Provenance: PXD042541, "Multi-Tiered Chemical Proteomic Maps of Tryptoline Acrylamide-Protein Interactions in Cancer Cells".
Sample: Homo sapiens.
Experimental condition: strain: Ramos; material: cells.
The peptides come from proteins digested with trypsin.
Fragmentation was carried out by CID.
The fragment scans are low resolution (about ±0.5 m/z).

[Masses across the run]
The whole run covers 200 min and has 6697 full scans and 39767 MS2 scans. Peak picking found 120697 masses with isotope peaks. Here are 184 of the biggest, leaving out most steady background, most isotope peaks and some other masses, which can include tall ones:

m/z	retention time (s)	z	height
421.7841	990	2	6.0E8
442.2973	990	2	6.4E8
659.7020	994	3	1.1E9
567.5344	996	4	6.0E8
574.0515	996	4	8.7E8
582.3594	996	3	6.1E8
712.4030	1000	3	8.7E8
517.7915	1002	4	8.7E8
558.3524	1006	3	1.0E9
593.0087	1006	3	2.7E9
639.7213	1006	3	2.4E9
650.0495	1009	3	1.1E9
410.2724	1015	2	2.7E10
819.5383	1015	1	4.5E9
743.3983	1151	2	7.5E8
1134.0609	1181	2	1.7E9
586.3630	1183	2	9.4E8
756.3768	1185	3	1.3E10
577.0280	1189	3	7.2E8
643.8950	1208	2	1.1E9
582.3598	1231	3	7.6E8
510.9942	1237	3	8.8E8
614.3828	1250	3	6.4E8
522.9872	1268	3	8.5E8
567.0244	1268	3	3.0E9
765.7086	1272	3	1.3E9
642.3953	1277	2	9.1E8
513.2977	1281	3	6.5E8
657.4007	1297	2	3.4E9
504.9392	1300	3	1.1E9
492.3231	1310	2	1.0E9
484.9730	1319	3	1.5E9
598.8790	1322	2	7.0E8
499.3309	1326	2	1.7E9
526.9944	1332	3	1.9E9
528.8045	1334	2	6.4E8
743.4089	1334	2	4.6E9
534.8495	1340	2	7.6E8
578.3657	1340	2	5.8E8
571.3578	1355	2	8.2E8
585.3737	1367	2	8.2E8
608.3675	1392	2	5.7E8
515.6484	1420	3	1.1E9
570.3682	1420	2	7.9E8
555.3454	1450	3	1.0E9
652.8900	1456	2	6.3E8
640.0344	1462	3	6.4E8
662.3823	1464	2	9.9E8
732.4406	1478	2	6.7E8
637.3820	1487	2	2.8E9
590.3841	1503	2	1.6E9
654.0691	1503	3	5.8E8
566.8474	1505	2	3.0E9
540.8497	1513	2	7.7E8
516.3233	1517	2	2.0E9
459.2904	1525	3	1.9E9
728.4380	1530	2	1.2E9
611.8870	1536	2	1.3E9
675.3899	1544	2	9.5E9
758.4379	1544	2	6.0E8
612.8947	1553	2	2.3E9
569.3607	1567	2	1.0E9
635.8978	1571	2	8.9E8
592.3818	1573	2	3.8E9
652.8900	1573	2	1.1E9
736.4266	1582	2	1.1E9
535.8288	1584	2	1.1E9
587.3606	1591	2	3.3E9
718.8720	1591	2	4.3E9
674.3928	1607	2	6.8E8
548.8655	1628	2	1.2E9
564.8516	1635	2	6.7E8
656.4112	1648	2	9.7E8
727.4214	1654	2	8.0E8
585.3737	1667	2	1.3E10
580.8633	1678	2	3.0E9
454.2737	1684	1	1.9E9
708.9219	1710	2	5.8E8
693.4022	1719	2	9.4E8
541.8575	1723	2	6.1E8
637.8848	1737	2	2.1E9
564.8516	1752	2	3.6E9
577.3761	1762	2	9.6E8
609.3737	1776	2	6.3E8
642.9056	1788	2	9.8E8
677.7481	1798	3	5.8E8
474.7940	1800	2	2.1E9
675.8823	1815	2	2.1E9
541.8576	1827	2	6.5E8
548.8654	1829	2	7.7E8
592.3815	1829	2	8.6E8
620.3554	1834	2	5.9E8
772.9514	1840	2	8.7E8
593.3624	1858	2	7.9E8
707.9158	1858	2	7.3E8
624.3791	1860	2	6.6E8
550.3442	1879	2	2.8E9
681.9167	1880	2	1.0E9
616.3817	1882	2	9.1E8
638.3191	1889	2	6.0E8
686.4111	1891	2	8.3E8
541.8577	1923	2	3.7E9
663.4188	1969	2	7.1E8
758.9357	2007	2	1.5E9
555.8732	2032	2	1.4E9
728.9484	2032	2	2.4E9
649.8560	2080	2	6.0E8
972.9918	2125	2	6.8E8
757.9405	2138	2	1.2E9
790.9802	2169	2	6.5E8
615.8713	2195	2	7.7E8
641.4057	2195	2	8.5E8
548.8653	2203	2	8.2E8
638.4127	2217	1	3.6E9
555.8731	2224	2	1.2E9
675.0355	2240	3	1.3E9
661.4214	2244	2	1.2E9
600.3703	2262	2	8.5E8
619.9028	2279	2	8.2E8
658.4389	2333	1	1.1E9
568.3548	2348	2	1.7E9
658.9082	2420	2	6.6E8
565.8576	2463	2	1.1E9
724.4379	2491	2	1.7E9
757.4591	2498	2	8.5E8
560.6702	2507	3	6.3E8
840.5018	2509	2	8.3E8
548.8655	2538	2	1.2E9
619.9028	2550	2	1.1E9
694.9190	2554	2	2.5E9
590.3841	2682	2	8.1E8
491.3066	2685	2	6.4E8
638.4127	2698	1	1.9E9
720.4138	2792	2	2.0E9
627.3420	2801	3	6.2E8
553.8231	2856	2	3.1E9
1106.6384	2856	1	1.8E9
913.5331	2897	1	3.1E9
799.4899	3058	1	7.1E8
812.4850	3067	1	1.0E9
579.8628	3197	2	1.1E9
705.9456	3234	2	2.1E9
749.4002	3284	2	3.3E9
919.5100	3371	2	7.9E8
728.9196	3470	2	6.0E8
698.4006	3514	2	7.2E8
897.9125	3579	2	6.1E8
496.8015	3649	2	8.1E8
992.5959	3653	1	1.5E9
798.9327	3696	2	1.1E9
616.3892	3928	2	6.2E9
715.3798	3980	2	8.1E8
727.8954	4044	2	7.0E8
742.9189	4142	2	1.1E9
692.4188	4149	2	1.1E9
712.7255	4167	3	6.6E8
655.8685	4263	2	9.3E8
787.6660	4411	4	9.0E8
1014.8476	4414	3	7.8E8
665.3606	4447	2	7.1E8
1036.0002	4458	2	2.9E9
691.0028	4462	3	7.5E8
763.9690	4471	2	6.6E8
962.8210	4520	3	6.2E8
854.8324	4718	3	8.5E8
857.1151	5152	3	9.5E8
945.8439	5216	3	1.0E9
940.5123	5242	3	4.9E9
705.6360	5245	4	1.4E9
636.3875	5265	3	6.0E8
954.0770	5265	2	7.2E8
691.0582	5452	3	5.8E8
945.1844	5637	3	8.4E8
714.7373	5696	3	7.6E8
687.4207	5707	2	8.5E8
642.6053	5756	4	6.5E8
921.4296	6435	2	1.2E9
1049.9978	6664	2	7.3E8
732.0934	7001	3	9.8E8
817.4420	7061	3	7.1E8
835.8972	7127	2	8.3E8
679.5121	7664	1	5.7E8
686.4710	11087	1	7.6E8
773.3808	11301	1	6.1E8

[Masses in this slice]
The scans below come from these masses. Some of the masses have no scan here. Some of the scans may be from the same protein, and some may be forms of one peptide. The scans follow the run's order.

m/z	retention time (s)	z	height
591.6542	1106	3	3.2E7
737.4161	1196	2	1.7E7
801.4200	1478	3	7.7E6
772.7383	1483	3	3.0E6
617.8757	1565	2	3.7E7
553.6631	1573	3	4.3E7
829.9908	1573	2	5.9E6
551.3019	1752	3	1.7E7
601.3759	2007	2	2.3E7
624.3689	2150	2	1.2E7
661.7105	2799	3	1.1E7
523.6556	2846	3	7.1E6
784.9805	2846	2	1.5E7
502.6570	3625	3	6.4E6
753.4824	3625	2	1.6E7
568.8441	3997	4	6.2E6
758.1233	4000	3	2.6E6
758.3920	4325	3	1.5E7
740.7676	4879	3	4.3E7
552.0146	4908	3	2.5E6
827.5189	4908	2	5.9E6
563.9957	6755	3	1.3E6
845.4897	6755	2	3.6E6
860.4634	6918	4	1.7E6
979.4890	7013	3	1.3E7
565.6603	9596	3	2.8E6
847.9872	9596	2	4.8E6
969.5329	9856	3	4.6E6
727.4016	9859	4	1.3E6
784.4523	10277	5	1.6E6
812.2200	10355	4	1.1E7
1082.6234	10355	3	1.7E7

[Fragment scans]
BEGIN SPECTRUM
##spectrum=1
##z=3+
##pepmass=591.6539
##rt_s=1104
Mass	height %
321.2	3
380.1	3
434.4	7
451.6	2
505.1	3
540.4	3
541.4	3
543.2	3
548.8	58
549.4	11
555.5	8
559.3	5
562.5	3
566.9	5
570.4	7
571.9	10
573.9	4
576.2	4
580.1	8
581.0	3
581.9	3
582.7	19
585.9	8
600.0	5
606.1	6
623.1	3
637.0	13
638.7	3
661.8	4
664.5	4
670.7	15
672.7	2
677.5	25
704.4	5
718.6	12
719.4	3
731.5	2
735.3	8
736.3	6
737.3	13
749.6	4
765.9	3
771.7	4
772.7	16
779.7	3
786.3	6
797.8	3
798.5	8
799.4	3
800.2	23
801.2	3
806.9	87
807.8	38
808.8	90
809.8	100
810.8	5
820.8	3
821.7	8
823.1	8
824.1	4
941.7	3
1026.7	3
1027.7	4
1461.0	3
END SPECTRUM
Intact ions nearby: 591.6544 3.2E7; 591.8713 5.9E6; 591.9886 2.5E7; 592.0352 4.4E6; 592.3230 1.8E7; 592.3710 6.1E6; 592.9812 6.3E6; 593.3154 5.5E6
Peptide: [+304.2071]-EQDK[+304.2071]YYYR - 99%
Source protein: 6-phosphofructo-2-kinase/fructose-2,6-bisphosphatase 3 (PFKFB3, Q16875)
Explained peaks: 664.5 (y4), 548.8 (y5++), 670.7 (y7++), 434.4 (b1), 677.5 (b3), 555.5 (b4++), 637.0 (b5++), 718.6 (b6++), 800.2 (b7++), 321.2 (y2-NH3), 585.9 (precursor-H2O+++)

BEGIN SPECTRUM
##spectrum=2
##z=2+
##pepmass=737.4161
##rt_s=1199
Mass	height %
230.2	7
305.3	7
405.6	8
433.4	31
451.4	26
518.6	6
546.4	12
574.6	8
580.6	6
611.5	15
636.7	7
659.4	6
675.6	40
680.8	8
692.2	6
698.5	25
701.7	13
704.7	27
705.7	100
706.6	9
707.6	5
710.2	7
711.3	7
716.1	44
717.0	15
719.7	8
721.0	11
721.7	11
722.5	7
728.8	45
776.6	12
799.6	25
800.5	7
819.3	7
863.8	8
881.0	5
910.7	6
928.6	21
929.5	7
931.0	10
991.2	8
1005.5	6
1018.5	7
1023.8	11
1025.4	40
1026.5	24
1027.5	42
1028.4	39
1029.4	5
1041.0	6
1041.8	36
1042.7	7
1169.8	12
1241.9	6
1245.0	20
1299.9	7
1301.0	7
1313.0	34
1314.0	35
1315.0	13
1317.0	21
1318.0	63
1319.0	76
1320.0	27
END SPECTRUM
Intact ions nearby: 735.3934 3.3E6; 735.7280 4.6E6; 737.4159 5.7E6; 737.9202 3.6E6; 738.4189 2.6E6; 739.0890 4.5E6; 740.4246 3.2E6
Peptide: [+304.2071]-QLETSC[+57.0215]K[+304.2071] - 99%
Source protein: Structural maintenance of chromosomes protein 5 (SMC5, Q8IY18)
Explained peaks: 451.4 (y1), 611.5 (y2), 698.5 (y3), 799.6 (y4), 928.6 (y5), 1041.8 (y6), 433.4 (b1), 546.4 (b2), 675.6 (b3), 776.6 (b4), 910.7 (y5-H2O), 1005.5 (b6-H2O), 405.6 (a1), 1023.8 (b6 or y6-H2O), 728.8 (precursor-H2O++), 800.5 (y4 isotope), 929.5 (y5 isotope), 1042.7 (y6 isotope)

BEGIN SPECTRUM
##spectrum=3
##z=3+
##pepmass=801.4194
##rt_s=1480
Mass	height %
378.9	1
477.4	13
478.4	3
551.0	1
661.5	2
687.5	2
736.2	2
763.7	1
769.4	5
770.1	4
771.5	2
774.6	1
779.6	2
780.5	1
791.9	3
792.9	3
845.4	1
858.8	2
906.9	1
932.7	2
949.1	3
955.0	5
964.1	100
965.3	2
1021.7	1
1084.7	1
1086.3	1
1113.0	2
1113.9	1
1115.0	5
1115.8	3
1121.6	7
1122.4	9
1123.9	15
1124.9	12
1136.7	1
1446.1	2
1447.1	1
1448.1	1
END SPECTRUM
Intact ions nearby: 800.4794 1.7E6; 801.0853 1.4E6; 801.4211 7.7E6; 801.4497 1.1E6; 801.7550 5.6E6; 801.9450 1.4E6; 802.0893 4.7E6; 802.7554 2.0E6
Peptide: [+304.2071]-GDPSIASPVSSPC[+57.0215]RPVSSAAR - 90%
Source protein: Midnolin (MIDN, Q504T8)
Explained peaks: 477.4 (b2), 858.8 (b14++), 1115.0 (b20++), 478.4 (b2 isotope)

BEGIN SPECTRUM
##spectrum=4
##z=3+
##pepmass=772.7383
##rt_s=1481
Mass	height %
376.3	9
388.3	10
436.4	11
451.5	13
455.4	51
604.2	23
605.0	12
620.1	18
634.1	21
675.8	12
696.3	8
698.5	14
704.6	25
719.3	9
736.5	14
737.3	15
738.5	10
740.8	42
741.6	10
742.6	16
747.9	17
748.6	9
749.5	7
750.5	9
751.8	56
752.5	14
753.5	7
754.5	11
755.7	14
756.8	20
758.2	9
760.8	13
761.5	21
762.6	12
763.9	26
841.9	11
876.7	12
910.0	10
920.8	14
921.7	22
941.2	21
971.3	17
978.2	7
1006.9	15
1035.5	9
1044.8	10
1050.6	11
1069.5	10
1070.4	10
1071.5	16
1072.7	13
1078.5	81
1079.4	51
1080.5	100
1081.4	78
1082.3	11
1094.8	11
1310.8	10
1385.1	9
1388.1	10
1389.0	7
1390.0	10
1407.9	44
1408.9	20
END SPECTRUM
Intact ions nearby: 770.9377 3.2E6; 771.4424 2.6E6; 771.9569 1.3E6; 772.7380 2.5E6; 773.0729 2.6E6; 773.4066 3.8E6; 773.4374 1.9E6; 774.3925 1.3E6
Peptide: [+304.2071]-ATK[+304.2071]PPYEC[+57.0215]PVETC[+57.0215]R - 99%
Source protein: Peregrin (BRPF1, P55201)
Explained peaks: 436.4 (y3), 761.5 (y6), 921.7 (y7), 1050.6 (y8), 1310.8 (y10), 1407.9 (y11), 704.6 (y11++), 920.8 (y12++), 971.3 (y13++), 376.3 (b1), 910.0 (b3), 455.4 (b3++), 1006.9 (b4), 634.1 (b6++), 698.5 (b7++), 876.7 (b10++), 941.2 (b11++), 762.6 (y6 isotope), 1408.9 (y11 isotope)

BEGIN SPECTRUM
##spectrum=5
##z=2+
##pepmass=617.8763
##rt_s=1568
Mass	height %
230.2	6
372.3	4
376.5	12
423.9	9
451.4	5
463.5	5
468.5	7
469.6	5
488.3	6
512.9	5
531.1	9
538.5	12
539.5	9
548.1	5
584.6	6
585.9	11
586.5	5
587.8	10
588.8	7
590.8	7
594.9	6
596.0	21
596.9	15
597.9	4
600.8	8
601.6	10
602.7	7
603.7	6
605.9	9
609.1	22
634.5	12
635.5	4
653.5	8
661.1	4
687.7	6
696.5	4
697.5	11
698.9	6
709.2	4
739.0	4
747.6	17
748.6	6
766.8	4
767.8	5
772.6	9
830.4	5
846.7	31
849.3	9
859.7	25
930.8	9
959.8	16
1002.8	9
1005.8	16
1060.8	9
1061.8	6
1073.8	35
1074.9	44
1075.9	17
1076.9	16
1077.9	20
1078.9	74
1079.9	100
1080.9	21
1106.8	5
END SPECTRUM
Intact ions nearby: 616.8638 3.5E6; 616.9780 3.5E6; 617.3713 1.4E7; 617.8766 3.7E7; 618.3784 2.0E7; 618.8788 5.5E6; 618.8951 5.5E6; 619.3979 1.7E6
Peptide: [+304.2071]-ASGNLVITR - 99%
Source protein: Structural maintenance of chromosomes protein 5 (SMC5, Q8IY18)
Explained peaks: 601.6 (y5), 772.6 (y7), 859.7 (y8), 376.5 (b1), 463.5 (b2), 634.5 (b4), 747.6 (b5), 846.7 (b6), 959.8 (b7), 1060.8 (b8), 584.6 (y5-NH3), 609.1 (precursor-H2O++), 635.5 (b4 isotope), 748.6 (b5 isotope), 1061.8 (b8 isotope)

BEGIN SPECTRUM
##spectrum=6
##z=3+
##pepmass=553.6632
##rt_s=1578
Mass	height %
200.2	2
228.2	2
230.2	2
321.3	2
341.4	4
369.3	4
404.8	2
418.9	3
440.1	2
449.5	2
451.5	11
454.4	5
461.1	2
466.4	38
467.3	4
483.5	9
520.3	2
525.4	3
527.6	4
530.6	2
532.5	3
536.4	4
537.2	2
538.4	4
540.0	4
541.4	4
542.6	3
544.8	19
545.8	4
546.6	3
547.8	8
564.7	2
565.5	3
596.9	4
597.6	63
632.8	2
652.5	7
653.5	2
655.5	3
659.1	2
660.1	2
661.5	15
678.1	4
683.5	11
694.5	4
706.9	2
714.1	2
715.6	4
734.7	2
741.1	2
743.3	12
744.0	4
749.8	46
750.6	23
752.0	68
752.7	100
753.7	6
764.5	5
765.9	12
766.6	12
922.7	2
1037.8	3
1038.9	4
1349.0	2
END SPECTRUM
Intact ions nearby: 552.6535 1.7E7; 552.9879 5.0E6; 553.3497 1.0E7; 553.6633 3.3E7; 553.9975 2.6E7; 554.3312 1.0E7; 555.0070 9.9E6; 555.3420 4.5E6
Peptide: [+304.2071]-K[+304.2071]VELDQYR - 99%
Source protein: Structural maintenance of chromosomes protein 5 (SMC5, Q8IY18)
Explained peaks: 466.4 (y3), 694.5 (y5), 369.3 (b1++), 418.9 (b2++), 483.5 (b3++), 540.0 (b4++), 597.6 (b5++), 661.5 (b6++), 743.3 (b7++), 652.5 (b6-H2O++), 547.8 (precursor-H2O+++), 467.3 (y3 isotope)

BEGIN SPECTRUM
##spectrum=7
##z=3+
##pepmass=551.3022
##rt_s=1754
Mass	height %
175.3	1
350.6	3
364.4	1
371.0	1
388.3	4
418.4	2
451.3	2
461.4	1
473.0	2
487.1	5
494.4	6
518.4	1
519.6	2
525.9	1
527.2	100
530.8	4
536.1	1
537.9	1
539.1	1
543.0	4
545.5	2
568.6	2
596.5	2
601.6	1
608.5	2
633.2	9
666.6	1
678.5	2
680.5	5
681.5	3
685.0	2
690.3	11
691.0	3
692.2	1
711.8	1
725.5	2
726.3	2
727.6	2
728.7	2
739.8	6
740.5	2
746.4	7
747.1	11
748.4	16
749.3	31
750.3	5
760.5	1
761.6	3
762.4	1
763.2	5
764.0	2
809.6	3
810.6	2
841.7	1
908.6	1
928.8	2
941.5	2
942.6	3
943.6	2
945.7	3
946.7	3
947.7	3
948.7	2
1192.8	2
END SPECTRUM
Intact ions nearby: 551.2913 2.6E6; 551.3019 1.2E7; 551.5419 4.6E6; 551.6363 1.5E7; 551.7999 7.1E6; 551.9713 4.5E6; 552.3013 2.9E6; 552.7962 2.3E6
Peptide: [+304.2071]-RPWVEYENVR - 99%
Source protein: Structural maintenance of chromosomes protein 5 (SMC5, Q8IY18)
Explained peaks: 388.3 (y3), 680.5 (y5), 809.6 (y6), 487.1 (b5++), 568.6 (b6++), 633.2 (b7++), 690.3 (b8++), 739.8 (b9++), 727.6 (b3-NH3), 545.5 (precursor-H2O+++), 681.5 (y5 isotope)

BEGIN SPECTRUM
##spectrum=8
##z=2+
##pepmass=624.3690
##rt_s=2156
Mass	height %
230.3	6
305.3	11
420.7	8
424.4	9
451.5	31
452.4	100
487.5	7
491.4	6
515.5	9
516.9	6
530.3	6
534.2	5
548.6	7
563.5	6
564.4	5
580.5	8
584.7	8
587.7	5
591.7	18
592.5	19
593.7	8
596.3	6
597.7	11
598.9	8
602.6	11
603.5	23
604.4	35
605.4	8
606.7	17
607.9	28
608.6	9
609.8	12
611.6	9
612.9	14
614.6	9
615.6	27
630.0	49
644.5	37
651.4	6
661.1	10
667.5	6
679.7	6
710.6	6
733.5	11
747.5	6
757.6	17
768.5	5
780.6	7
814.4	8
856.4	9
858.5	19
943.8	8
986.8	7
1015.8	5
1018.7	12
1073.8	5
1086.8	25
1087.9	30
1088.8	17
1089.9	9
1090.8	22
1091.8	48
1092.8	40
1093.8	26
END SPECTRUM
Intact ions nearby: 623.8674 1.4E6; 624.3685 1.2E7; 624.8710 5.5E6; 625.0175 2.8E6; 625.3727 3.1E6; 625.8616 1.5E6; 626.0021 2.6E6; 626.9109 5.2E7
Peptide: [+304.2071]-PLELTQSR - 90%
Source protein: 6-phosphofructo-2-kinase/fructose-2,6-bisphosphatase 3 (PFKFB3, Q16875)
Explained peaks: 491.4 (y4), 604.4 (y5), 733.5 (y6), 515.5 (b2), 644.5 (b3), 757.6 (b4), 858.5 (b5), 986.8 (b6), 1073.8 (b7), 487.5 (a2), 615.6 (precursor-H2O++), 605.4 (y5 isotope)

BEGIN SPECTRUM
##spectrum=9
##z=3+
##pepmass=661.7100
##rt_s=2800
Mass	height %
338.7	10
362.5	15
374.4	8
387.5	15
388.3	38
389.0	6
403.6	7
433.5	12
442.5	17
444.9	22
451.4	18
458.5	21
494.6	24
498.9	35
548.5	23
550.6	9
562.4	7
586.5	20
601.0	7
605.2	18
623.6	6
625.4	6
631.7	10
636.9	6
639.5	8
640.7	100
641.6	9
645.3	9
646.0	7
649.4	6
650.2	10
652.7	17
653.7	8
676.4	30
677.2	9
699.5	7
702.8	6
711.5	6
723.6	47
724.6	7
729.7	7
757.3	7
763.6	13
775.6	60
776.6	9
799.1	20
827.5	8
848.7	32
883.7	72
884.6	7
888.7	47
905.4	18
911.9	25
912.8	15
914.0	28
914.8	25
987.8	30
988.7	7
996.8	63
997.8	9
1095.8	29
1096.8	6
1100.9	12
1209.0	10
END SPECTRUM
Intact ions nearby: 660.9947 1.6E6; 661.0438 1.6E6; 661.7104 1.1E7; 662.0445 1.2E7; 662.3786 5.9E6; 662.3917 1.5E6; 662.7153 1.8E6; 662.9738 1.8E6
Peptide: [+304.2071]-QENVLVIC[+57.0215]HQAVLR - 99%
Source protein: 6-phosphofructo-2-kinase/fructose-2,6-bisphosphatase 3 (PFKFB3, Q16875)
Explained peaks: 387.5 (y3), 458.5 (y4), 586.5 (y5), 723.6 (y6), 362.5 (y6++), 883.7 (y7), 442.5 (y7++), 996.8 (y8), 498.9 (y8++), 1095.8 (y9), 548.5 (y9++), 1209.0 (y10), 605.2 (y10++), 711.5 (y12++), 433.5 (b1), 562.4 (b2), 676.4 (b3), 775.6 (b4), 888.7 (b5), 987.8 (b6), 494.6 (b6++), 1100.9 (b7), 699.5 (b9++), 763.6 (b10++), 799.1 (b11++), 848.7 (b12++), 905.4 (b13++), 724.6 (y6 isotope), 776.6 (b4 isotope), 884.6 (y7 isotope), 988.7 (b6 isotope), 997.8 (y8 isotope), 1096.8 (y9 isotope)

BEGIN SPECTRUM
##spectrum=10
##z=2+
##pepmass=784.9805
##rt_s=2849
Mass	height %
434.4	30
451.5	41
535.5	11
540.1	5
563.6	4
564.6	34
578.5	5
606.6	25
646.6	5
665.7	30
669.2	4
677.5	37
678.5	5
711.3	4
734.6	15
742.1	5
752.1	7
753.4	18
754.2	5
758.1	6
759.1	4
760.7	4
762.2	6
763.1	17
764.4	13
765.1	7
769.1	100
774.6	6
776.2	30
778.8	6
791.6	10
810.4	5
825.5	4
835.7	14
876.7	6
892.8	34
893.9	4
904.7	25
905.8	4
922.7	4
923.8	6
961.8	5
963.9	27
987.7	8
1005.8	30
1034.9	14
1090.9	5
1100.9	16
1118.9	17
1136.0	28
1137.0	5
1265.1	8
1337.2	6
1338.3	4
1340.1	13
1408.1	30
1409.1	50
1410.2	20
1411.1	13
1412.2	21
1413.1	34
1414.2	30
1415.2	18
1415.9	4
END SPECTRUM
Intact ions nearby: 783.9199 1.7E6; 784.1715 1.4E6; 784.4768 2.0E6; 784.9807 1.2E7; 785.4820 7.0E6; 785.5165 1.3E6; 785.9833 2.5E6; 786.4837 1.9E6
Peptide: [+304.2071]-ETAAGGLTLK[+304.2071] - 99%
Source protein: Symplekin (SYMPK, Q92797)
Explained peaks: 451.5 (y1), 564.6 (y2), 665.7 (y3), 778.8 (y4), 835.7 (y5), 892.8 (y6), 963.9 (y7), 1034.9 (y8), 1136.0 (y9), 434.4 (b1), 535.5 (b2), 606.6 (b3), 677.5 (b4), 734.6 (b5), 791.6 (b6), 904.7 (b7), 1005.8 (b8), 760.7 (y4-H2O), 774.6 (b6-NH3), 987.7 (b8-H2O), 1100.9 (b9-H2O), 578.5 (a3), 876.7 (a7), 1090.9 (a9), 1118.9 (b9 or y9-NH3), 776.2 (precursor-H2O++), 678.5 (b4 isotope), 893.9 (y6 isotope), 905.8 (b7 isotope), 1137.0 (y9 isotope)

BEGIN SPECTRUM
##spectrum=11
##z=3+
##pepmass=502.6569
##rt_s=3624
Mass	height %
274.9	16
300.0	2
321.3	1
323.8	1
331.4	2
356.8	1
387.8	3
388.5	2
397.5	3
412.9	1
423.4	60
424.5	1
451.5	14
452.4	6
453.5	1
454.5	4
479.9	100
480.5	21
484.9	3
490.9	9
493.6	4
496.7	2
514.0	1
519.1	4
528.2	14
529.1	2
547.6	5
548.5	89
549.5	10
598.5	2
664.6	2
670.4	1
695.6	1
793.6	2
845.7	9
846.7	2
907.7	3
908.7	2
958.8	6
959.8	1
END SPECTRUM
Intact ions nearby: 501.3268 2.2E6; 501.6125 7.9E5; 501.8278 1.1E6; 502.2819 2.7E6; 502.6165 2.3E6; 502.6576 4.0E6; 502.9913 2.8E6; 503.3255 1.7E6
Peptide: [+304.2071]-EVIQALPK[+304.2071] - 90%
Source protein: Symplekin (SYMPK, Q92797)
Explained peaks: 451.5 (y1), 548.5 (y2), 274.9 (y2++), 387.8 (b4++), 845.7 (b5), 423.4 (b5++), 958.8 (b6), 479.9 (b6++), 528.2 (y7-H2O++ or b7++), 549.5 (y2 isotope), 846.7 (b5 isotope), 959.8 (b6 isotope)

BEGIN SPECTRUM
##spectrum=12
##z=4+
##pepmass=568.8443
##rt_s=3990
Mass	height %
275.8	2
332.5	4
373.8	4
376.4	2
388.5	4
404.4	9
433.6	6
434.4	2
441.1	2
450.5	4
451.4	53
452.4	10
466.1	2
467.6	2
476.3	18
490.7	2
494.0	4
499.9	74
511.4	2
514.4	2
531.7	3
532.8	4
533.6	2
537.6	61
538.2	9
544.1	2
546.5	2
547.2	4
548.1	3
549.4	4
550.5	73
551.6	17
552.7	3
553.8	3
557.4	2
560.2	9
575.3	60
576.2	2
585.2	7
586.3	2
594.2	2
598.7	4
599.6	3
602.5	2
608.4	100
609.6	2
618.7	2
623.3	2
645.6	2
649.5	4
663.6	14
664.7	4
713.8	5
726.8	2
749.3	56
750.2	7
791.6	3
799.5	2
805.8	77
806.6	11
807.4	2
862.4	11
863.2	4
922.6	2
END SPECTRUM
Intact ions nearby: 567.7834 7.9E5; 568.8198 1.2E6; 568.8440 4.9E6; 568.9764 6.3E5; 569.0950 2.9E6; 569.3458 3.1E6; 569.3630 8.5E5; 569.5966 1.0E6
Peptide: DK[+304.2071]HIEELQQALIVK[+304.2071] - 99%
Source protein: Structural maintenance of chromosomes protein 5 (SMC5, Q8IY18)
Explained peaks: 451.4 (y1), 550.5 (y2), 663.6 (y3), 649.5 (b8++), 476.3 (b9+++), 749.3 (b10++), 499.9 (b10+++), 805.8 (b11++), 537.6 (b11+++), 862.4 (b12++), 575.3 (b12+++), 608.4 (b13+++), 452.4 (y1 isotope), 551.6 (y2 isotope), 664.7 (y3 isotope)

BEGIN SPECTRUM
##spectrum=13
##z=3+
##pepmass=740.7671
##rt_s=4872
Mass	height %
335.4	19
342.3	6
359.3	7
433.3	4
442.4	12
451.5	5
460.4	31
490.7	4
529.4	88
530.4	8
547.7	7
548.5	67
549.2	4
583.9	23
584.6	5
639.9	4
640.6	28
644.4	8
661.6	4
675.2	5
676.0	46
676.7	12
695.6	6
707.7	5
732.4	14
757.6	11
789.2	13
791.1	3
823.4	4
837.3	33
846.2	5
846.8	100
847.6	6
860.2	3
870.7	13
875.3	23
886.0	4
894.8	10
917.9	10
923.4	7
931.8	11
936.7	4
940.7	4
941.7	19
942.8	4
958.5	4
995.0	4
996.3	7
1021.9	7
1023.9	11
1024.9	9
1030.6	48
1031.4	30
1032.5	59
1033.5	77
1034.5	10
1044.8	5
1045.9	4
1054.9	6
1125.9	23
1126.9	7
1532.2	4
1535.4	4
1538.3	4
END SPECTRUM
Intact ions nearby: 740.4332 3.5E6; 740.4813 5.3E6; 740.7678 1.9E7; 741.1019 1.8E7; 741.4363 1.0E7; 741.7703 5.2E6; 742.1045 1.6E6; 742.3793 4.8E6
Peptide: [+304.2071]-QDK[+304.2071]DAIAILDGIPSR - 99%
Source protein: Anaphase-promoting complex subunit 7 (ANAPC7, Q9UJX3)
Explained peaks: 359.3 (y3), 529.4 (y5), 644.4 (y6), 757.6 (y7), 870.7 (y8), 941.7 (y9), 1054.9 (y10), 1125.9 (y11), 837.3 (y13++), 894.8 (y14++), 433.3 (b1), 548.5 (b2), 583.9 (b5++), 640.6 (b6++), 676.0 (b7++), 732.4 (b8++), 789.2 (b9++), 846.8 (b10++), 875.3 (b11++), 931.8 (b12++), 1023.9 (b14++), 342.3 (y3-NH3), 942.8 (y9 isotope), 1126.9 (y11 isotope)

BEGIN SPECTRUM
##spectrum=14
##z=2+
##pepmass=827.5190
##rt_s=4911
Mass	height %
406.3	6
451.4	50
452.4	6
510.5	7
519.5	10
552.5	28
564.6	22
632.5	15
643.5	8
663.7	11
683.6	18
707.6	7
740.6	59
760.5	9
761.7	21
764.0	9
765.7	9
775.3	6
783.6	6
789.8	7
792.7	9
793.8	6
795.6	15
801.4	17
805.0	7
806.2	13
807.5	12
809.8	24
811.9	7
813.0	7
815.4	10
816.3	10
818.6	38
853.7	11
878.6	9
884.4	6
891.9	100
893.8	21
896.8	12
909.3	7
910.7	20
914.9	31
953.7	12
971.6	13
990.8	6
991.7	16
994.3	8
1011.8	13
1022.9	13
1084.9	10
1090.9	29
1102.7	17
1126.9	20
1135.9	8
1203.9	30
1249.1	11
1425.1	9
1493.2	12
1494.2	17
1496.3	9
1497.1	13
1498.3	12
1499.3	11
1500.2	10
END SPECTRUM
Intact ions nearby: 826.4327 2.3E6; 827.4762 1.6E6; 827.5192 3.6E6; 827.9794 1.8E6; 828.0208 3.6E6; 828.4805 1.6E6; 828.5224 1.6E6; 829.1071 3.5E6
Peptide: [+304.2071]-TLLETEVIK[+304.2071] - 99%
Source protein: AP-4 complex subunit sigma-1 (AP4S1, Q9Y587)
Explained peaks: 451.4 (y1), 564.6 (y2), 663.7 (y3), 792.7 (y4), 893.8 (y5), 1022.9 (y6), 1135.9 (y7), 1249.1 (y8), 406.3 (b1), 519.5 (b2), 632.5 (b3), 761.7 (b4), 991.7 (b6), 1090.9 (b7), 1203.9 (b8), 818.6 (precursor-H2O++), 452.4 (y1 isotope)

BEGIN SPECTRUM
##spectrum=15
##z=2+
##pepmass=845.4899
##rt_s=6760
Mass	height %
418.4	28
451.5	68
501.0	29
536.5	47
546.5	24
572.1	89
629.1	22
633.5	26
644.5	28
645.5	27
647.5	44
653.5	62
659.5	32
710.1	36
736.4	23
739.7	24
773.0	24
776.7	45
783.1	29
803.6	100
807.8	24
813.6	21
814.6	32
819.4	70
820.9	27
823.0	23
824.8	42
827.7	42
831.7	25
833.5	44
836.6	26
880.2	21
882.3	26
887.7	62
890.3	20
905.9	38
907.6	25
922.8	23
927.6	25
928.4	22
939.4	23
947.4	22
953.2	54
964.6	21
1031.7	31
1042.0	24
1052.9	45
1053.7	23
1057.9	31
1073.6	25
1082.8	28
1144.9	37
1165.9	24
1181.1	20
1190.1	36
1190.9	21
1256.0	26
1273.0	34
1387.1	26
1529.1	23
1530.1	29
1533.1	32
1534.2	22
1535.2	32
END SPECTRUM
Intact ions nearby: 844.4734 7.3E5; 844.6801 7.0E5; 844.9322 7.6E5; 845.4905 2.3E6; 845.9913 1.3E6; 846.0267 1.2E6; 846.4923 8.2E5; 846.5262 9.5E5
Peptide: [+304.2071]-LQILDAVSLEER - 99%
Source protein: Lon protease homolog 2, peroxisomal (LONP2, Q86WA8)
Explained peaks: 633.5 (y5), 803.6 (y7), 1031.7 (y9), 1273.0 (y11), 418.4 (b1), 659.5 (b3), 887.7 (b5), 1057.9 (b7), 1387.1 (b10), 546.5 (y4 or b2), 1144.9 (y10 or b8), 836.6 (precursor-H2O++)

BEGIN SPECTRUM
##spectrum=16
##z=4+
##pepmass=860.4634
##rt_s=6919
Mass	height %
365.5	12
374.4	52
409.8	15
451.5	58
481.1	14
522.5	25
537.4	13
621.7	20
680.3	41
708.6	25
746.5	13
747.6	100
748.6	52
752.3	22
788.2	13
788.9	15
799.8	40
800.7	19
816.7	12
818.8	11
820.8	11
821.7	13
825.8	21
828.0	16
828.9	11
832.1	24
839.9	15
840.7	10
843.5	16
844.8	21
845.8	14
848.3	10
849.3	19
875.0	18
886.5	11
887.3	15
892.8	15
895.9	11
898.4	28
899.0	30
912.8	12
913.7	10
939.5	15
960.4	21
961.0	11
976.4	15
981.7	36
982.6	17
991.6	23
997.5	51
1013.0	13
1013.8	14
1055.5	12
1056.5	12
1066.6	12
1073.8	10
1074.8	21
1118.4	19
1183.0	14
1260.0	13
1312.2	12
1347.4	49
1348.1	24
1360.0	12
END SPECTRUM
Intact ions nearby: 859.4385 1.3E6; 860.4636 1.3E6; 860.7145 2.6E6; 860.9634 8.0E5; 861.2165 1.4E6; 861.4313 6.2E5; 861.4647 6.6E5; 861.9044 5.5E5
Peptide: [+304.2071]-LSAQGQAISVVGSLSSM[+15.9949]SPLEEEAPQAK[+304.2071] - 90%
Source protein: Symplekin (SYMPK, Q92797)
Explained peaks: 451.5 (y1), 522.5 (y2), 747.6 (y4), 374.4 (y4++), 818.8 (y5), 912.8 (y14++), 1073.8 (b8), 680.3 (b11++), 895.9 (b16++), 799.8 (b14-H2O++), 708.6 (y10++ or b12++), 1013.0 (b18++ or y16++), 748.6 (y4 isotope)

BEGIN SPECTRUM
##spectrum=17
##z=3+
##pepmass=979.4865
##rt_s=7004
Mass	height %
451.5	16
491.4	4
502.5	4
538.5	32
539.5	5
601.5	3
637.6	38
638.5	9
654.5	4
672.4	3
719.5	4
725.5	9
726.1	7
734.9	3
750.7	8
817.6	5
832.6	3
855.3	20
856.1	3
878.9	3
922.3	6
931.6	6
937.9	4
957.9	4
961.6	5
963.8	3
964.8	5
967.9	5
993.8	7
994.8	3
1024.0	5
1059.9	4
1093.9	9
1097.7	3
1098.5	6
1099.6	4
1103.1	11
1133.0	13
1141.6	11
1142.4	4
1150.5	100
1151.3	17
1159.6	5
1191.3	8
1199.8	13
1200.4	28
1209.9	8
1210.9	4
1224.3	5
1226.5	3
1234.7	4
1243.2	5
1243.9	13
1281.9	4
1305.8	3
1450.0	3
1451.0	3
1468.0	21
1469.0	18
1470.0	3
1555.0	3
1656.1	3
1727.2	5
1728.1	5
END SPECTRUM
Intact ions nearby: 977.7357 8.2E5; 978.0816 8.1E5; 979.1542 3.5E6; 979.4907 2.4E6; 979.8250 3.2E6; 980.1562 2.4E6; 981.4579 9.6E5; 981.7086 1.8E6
Peptide: [+304.2071]-WYYFDDSSVSTASEDQIVSK[+304.2071] picked at isotope +1 - 60%; else [+304.2071]-WYYFDDSSVSTASEDQ[+0.9840]IVSK[+304.2071] - 15%
Source protein: Ubiquitin carboxyl-terminal hydrolase 15 (USP15, Q9Y4E8), if the peptide is right
Explained peaks for the leading candidate: 451.5 (y1), 538.5 (y2), 637.6 (y3), 750.7 (y4), 878.9 (y5), 993.8 (y6), 1209.9 (y8), 491.4 (b1), 654.5 (b2), 817.6 (b3), 964.8 (b4), 1281.9 (b7), 1468.0 (b9), 1555.0 (b10), 1656.1 (b11), 1093.9 (b16++), 1199.8 (b18++), 1243.2 (b19++), 1133.0 (y18-H2O++), 855.3 (b12-H2O++), 539.5 (y2 isotope), 638.5 (y3 isotope), 994.8 (y6 isotope), 1210.9 (y8 isotope)

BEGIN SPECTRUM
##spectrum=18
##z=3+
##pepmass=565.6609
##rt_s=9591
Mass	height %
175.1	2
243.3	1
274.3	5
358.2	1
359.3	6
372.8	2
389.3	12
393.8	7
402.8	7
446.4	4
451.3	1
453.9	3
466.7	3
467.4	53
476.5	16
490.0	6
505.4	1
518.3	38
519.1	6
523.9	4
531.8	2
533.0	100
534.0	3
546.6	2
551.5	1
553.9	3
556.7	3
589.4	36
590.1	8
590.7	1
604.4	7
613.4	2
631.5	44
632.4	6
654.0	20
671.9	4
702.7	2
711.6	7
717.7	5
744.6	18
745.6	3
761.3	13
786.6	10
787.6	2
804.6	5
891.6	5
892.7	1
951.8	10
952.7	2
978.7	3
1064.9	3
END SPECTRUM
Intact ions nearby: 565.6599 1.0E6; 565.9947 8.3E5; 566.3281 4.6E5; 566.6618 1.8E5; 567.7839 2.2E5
Peptide: [+304.2071]-AEVLSFILEDVR - 99%
Source protein: Symplekin (SYMPK, Q92797)
Explained peaks: 175.1 (y1), 274.3 (y2), 389.3 (y3), 518.3 (y4), 631.5 (y5), 744.6 (y6), 891.6 (y7), 446.4 (y7++), 978.7 (y8), 490.0 (y8++), 505.4 (b2), 604.4 (b3), 717.7 (b4), 804.6 (b5), 951.8 (b6), 476.5 (b6++), 1064.9 (b7), 533.0 (b7++), 589.4 (b8++), 654.0 (b9++), 711.6 (b10++), 761.3 (b11++), 613.4 (y5-H2O), 786.6 (b5-H2O), 467.4 (b6-H2O++), 523.9 (b7-H2O++), 632.4 (y5 isotope), 745.6 (y6 isotope), 787.6 (b5-H2O isotope), 892.7 (y7 isotope), 952.7 (b6 isotope)

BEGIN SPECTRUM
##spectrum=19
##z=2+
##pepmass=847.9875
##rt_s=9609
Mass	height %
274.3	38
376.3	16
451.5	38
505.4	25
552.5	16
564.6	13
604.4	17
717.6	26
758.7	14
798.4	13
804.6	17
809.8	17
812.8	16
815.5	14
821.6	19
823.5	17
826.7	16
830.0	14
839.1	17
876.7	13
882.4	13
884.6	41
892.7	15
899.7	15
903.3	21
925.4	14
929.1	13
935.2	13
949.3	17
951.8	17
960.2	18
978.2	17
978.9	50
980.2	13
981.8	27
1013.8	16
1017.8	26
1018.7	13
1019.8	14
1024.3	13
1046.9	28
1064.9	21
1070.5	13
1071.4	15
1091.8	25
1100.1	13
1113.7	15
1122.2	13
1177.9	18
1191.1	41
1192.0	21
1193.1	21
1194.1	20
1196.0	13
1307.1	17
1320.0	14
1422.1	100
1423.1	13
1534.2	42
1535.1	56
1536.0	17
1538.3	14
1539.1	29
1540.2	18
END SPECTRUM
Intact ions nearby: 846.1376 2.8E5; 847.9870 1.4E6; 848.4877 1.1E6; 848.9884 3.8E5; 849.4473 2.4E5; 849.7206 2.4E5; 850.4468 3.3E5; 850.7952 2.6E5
Same neutral mass as scan 18, at another charge and at about the same time. The peaks in common include that scan's b2, b3, b4, b5, b6, b7, y2 and y8.
Peptide: [+304.2071]-AEVLSFILEDVR - 99%
Source protein: Symplekin (SYMPK, Q92797)
Explained peaks: 274.3 (y2), 978.9 (y8), 1091.8 (y9), 1191.1 (y10), 1320.0 (y11), 376.3 (b1), 505.4 (b2), 604.4 (b3), 717.6 (b4), 804.6 (b5), 951.8 (b6), 1064.9 (b7), 1177.9 (b8), 1307.1 (b9), 1422.1 (b10), 839.1 (precursor-H2O++), 1192.0 (y10 isotope), 1423.1 (b10 isotope)

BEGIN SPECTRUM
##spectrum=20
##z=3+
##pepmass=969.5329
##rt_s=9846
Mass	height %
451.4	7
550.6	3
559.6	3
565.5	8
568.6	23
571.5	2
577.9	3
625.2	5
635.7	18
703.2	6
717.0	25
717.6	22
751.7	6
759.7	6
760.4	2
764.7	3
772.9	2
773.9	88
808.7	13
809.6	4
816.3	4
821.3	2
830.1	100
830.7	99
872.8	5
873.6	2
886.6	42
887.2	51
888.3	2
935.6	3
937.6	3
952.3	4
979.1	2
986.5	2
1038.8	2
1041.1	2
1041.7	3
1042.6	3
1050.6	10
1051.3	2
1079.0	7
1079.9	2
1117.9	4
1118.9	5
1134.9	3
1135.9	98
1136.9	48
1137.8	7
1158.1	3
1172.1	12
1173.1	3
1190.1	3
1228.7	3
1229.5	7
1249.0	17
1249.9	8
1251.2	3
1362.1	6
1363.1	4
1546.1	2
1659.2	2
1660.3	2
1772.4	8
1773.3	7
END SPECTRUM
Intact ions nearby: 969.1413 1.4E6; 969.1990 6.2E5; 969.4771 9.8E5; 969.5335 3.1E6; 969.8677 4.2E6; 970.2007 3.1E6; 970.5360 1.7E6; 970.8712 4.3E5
Peptide: [+304.2071]-EHLIDELDYILLPTEGWNK[+304.2071] - 99%
Source protein: Ubiquitin carboxyl-terminal hydrolase 15 (USP15, Q9Y4E8)
Explained peaks: 451.4 (y1), 565.5 (y2), 751.7 (y3), 808.7 (y4), 937.6 (y5), 1038.8 (y6), 1135.9 (y7), 568.6 (y7++), 1249.0 (y8), 625.2 (y8++), 1362.1 (y9), 571.5 (b2), 1041.7 (b6), 635.7 (b8++), 717.0 (b9++), 1546.1 (b10), 773.9 (b10++), 1659.2 (b11), 830.1 (b11++), 1772.4 (b12), 886.6 (b12++), 1050.6 (b15++), 1079.0 (b16++), 1172.1 (b17++), 1117.9 (y7-H2O), 764.7 (b10-H2O++), 809.6 (y4 isotope), 1136.9 (y7 isotope), 1249.9 (y8 isotope), 1363.1 (y9 isotope), 1660.3 (b11 isotope), 1773.3 (b12 isotope)

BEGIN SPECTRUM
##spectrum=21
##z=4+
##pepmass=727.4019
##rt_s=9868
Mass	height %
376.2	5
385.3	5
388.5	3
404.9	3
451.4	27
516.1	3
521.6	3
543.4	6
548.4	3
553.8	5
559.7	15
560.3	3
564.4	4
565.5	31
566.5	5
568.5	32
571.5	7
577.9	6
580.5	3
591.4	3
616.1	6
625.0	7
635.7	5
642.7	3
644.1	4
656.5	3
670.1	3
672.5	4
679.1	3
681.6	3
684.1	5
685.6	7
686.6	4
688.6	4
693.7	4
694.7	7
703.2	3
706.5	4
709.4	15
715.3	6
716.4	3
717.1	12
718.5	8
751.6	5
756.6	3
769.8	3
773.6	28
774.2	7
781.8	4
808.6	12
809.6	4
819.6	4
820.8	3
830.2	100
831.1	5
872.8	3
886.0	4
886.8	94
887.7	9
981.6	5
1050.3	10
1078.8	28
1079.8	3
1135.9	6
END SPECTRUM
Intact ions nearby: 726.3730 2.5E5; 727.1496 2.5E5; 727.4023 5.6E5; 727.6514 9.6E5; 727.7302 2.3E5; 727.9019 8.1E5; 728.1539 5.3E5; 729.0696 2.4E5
The same neutral mass as scan 20, at another charge and at about the same time. The peaks in common include scan 20's b12++, b15++, b16++, y1, y2, y3, y4 and y7++.
Peptide: [+304.2071]-EHLIDELDYILLPTEGWNK[+304.2071] - 99%
Source protein: Ubiquitin carboxyl-terminal hydrolase 15 (USP15, Q9Y4E8)
Explained peaks: 451.4 (y1), 565.5 (y2), 751.6 (y3), 808.6 (y4), 568.5 (y7++), 681.6 (y9++), 571.5 (b2), 717.1 (b9++), 773.6 (b10++), 830.2 (b11++), 886.8 (b12++), 1050.3 (b15++), 1078.8 (b16++), 548.4 (y2-NH3), 656.5 (a3), 566.5 (y2 isotope), 809.6 (y4 isotope)

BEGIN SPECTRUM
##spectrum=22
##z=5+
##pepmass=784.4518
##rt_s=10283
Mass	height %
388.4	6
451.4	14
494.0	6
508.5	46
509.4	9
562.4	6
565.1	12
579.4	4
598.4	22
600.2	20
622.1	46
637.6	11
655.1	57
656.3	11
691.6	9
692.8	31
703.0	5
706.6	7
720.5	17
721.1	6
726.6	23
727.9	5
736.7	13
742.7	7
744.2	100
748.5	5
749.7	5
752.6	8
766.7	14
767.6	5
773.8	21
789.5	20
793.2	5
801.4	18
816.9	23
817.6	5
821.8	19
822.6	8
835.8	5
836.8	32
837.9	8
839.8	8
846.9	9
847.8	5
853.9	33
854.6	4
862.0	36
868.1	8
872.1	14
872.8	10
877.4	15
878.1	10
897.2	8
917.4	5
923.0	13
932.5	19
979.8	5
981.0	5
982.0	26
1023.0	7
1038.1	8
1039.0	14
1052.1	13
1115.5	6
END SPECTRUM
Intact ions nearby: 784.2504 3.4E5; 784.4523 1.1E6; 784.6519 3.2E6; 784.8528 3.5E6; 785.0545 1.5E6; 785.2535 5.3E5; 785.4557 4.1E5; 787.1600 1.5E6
Peptide: [+304.2071]-DVGLVK[+304.2071]EEVDVAVITAAEC[+57.0215]LK[+304.2071]EEGK[+304.2071] - 99%
Source protein: Zinc finger FYVE domain-containing protein 16 (ZFYVE16, Q7Z3T8)
Explained peaks: 451.4 (y1), 508.5 (y2), 637.6 (y3), 766.7 (y4), 600.2 (y5++), 736.7 (y7++), 836.8 (y9++), 872.1 (y10++), 932.5 (b12++), 982.0 (b13++), 1038.1 (b14++), 1052.1 (b21+++), 748.5 (y4-H2O), 509.4 (y2 isotope), 767.6 (y4 isotope)

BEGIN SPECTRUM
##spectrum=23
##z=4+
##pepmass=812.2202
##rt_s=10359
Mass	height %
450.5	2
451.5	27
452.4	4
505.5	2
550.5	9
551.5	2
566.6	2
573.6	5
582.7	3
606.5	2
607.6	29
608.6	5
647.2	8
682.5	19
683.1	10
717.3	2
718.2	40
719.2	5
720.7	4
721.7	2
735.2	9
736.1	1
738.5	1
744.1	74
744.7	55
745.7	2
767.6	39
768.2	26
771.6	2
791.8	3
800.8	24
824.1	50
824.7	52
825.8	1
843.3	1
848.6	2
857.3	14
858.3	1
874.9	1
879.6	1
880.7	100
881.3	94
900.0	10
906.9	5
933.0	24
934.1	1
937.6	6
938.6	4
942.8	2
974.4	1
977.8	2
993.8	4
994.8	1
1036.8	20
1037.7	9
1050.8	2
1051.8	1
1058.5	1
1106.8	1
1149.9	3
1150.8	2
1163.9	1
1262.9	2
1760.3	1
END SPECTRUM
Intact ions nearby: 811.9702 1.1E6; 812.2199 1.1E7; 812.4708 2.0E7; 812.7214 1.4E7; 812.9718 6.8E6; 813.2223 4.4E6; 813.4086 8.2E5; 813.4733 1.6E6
Peptide: [+304.2071]-TVPVFESVEAAVLLPEEPVSQLGVK[+304.2071] - 99%
Source protein: Transducin beta-like protein 3 (TBL3, Q12788)
Explained peaks: 451.5 (y1), 550.5 (y2), 607.6 (y3), 720.7 (y4), 566.6 (y8++), 744.1 (y11++), 800.8 (y12++), 857.3 (y13++), 906.9 (y14++), 647.2 (b9++), 682.5 (b10++), 718.2 (b11++), 767.6 (b12++), 824.1 (b13++), 880.7 (b14++), 993.8 (b16++), 735.2 (y11-H2O++), 1036.8 (a7), 452.4 (y1 isotope), 551.5 (y2 isotope), 608.6 (y3 isotope), 721.7 (y4 isotope)

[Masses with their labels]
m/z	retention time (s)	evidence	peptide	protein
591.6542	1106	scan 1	[+304.2071]-EQDK[+304.2071]YYYR	PFKFB3
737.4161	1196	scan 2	[+304.2071]-QLETSC[+57.0215]K[+304.2071]	SMC5
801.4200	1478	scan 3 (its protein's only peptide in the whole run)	[+304.2071]-GDPSIASPVSSPC[+57.0215]RPVSSAAR	MIDN (rests on one peptide)
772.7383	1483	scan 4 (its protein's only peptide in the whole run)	[+304.2071]-ATK[+304.2071]PPYEC[+57.0215]PVETC[+57.0215]R	BRPF1 (rests on one peptide)
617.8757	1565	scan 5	[+304.2071]-ASGNLVITR	SMC5
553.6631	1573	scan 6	[+304.2071]-K[+304.2071]VELDQYR	SMC5
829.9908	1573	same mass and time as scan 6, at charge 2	[+304.2071]-K[+304.2071]VELDQYR	SMC5
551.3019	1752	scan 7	[+304.2071]-RPWVEYENVR	SMC5
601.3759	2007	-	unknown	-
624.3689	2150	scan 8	[+304.2071]-PLELTQSR	PFKFB3
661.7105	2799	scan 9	[+304.2071]-QENVLVIC[+57.0215]HQAVLR	PFKFB3
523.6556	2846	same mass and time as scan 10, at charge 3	[+304.2071]-ETAAGGLTLK[+304.2071]	SYMPK
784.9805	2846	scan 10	[+304.2071]-ETAAGGLTLK[+304.2071]	SYMPK
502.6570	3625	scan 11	[+304.2071]-EVIQALPK[+304.2071]	SYMPK
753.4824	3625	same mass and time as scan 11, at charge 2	[+304.2071]-EVIQALPK[+304.2071]	SYMPK
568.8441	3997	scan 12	DK[+304.2071]HIEELQQALIVK[+304.2071]	SMC5
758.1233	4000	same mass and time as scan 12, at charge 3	DK[+304.2071]HIEELQQALIVK[+304.2071]	SMC5
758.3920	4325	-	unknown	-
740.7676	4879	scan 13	[+304.2071]-QDK[+304.2071]DAIAILDGIPSR	ANAPC7
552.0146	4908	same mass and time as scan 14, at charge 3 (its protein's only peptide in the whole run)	[+304.2071]-TLLETEVIK[+304.2071]	AP4S1 (rests on one peptide)
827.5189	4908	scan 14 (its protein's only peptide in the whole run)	[+304.2071]-TLLETEVIK[+304.2071]	AP4S1 (rests on one peptide)
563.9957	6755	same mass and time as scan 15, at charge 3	[+304.2071]-LQILDAVSLEER	LONP2
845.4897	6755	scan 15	[+304.2071]-LQILDAVSLEER	LONP2
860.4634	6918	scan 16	[+304.2071]-LSAQGQAISVVGSLSSM[+15.9949]SPLEEEAPQAK[+304.2071]	SYMPK
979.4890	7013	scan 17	[+304.2071]-WYYFDDSSVSTASEDQIVSK[+304.2071] picked at isotope +1 (uncertain)	USP15, if the peptide is right
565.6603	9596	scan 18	[+304.2071]-AEVLSFILEDVR	SYMPK
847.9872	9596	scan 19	[+304.2071]-AEVLSFILEDVR	SYMPK
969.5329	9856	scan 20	[+304.2071]-EHLIDELDYILLPTEGWNK[+304.2071]	USP15
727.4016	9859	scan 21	[+304.2071]-EHLIDELDYILLPTEGWNK[+304.2071]	USP15
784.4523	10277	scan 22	[+304.2071]-DVGLVK[+304.2071]EEVDVAVITAAEC[+57.0215]LK[+304.2071]EEGK[+304.2071]	ZFYVE16
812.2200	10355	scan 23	[+304.2071]-TVPVFESVEAAVLLPEEPVSQLGVK[+304.2071]	TBL3
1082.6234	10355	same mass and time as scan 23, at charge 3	[+304.2071]-TVPVFESVEAAVLLPEEPVSQLGVK[+304.2071]	TBL3

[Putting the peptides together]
- Scans 1, 8 and 9: 3 peptides of 6-phosphofructo-2-kinase/fructose-2,6-bisphosphatase 3 (PFKFB3, Q16875). These scans cover residues 2-9, 349-356 and 380-393 of its 520 residues.
- Scans 2, 5, 6, 7 and 12: 5 peptides of Structural maintenance of chromosomes protein 5 (SMC5, Q8IY18). These scans cover residues 130-138, 224-230, 270-279, 349-362 and 911-918 of its 1101 residues.
- Scans 10, 11, 16, 18 and 19: 4 peptides of Symplekin (SYMPK, Q92797). These scans cover residues 493-520, 602-613, 902-909 and 1230-1239 of its 1274 residues.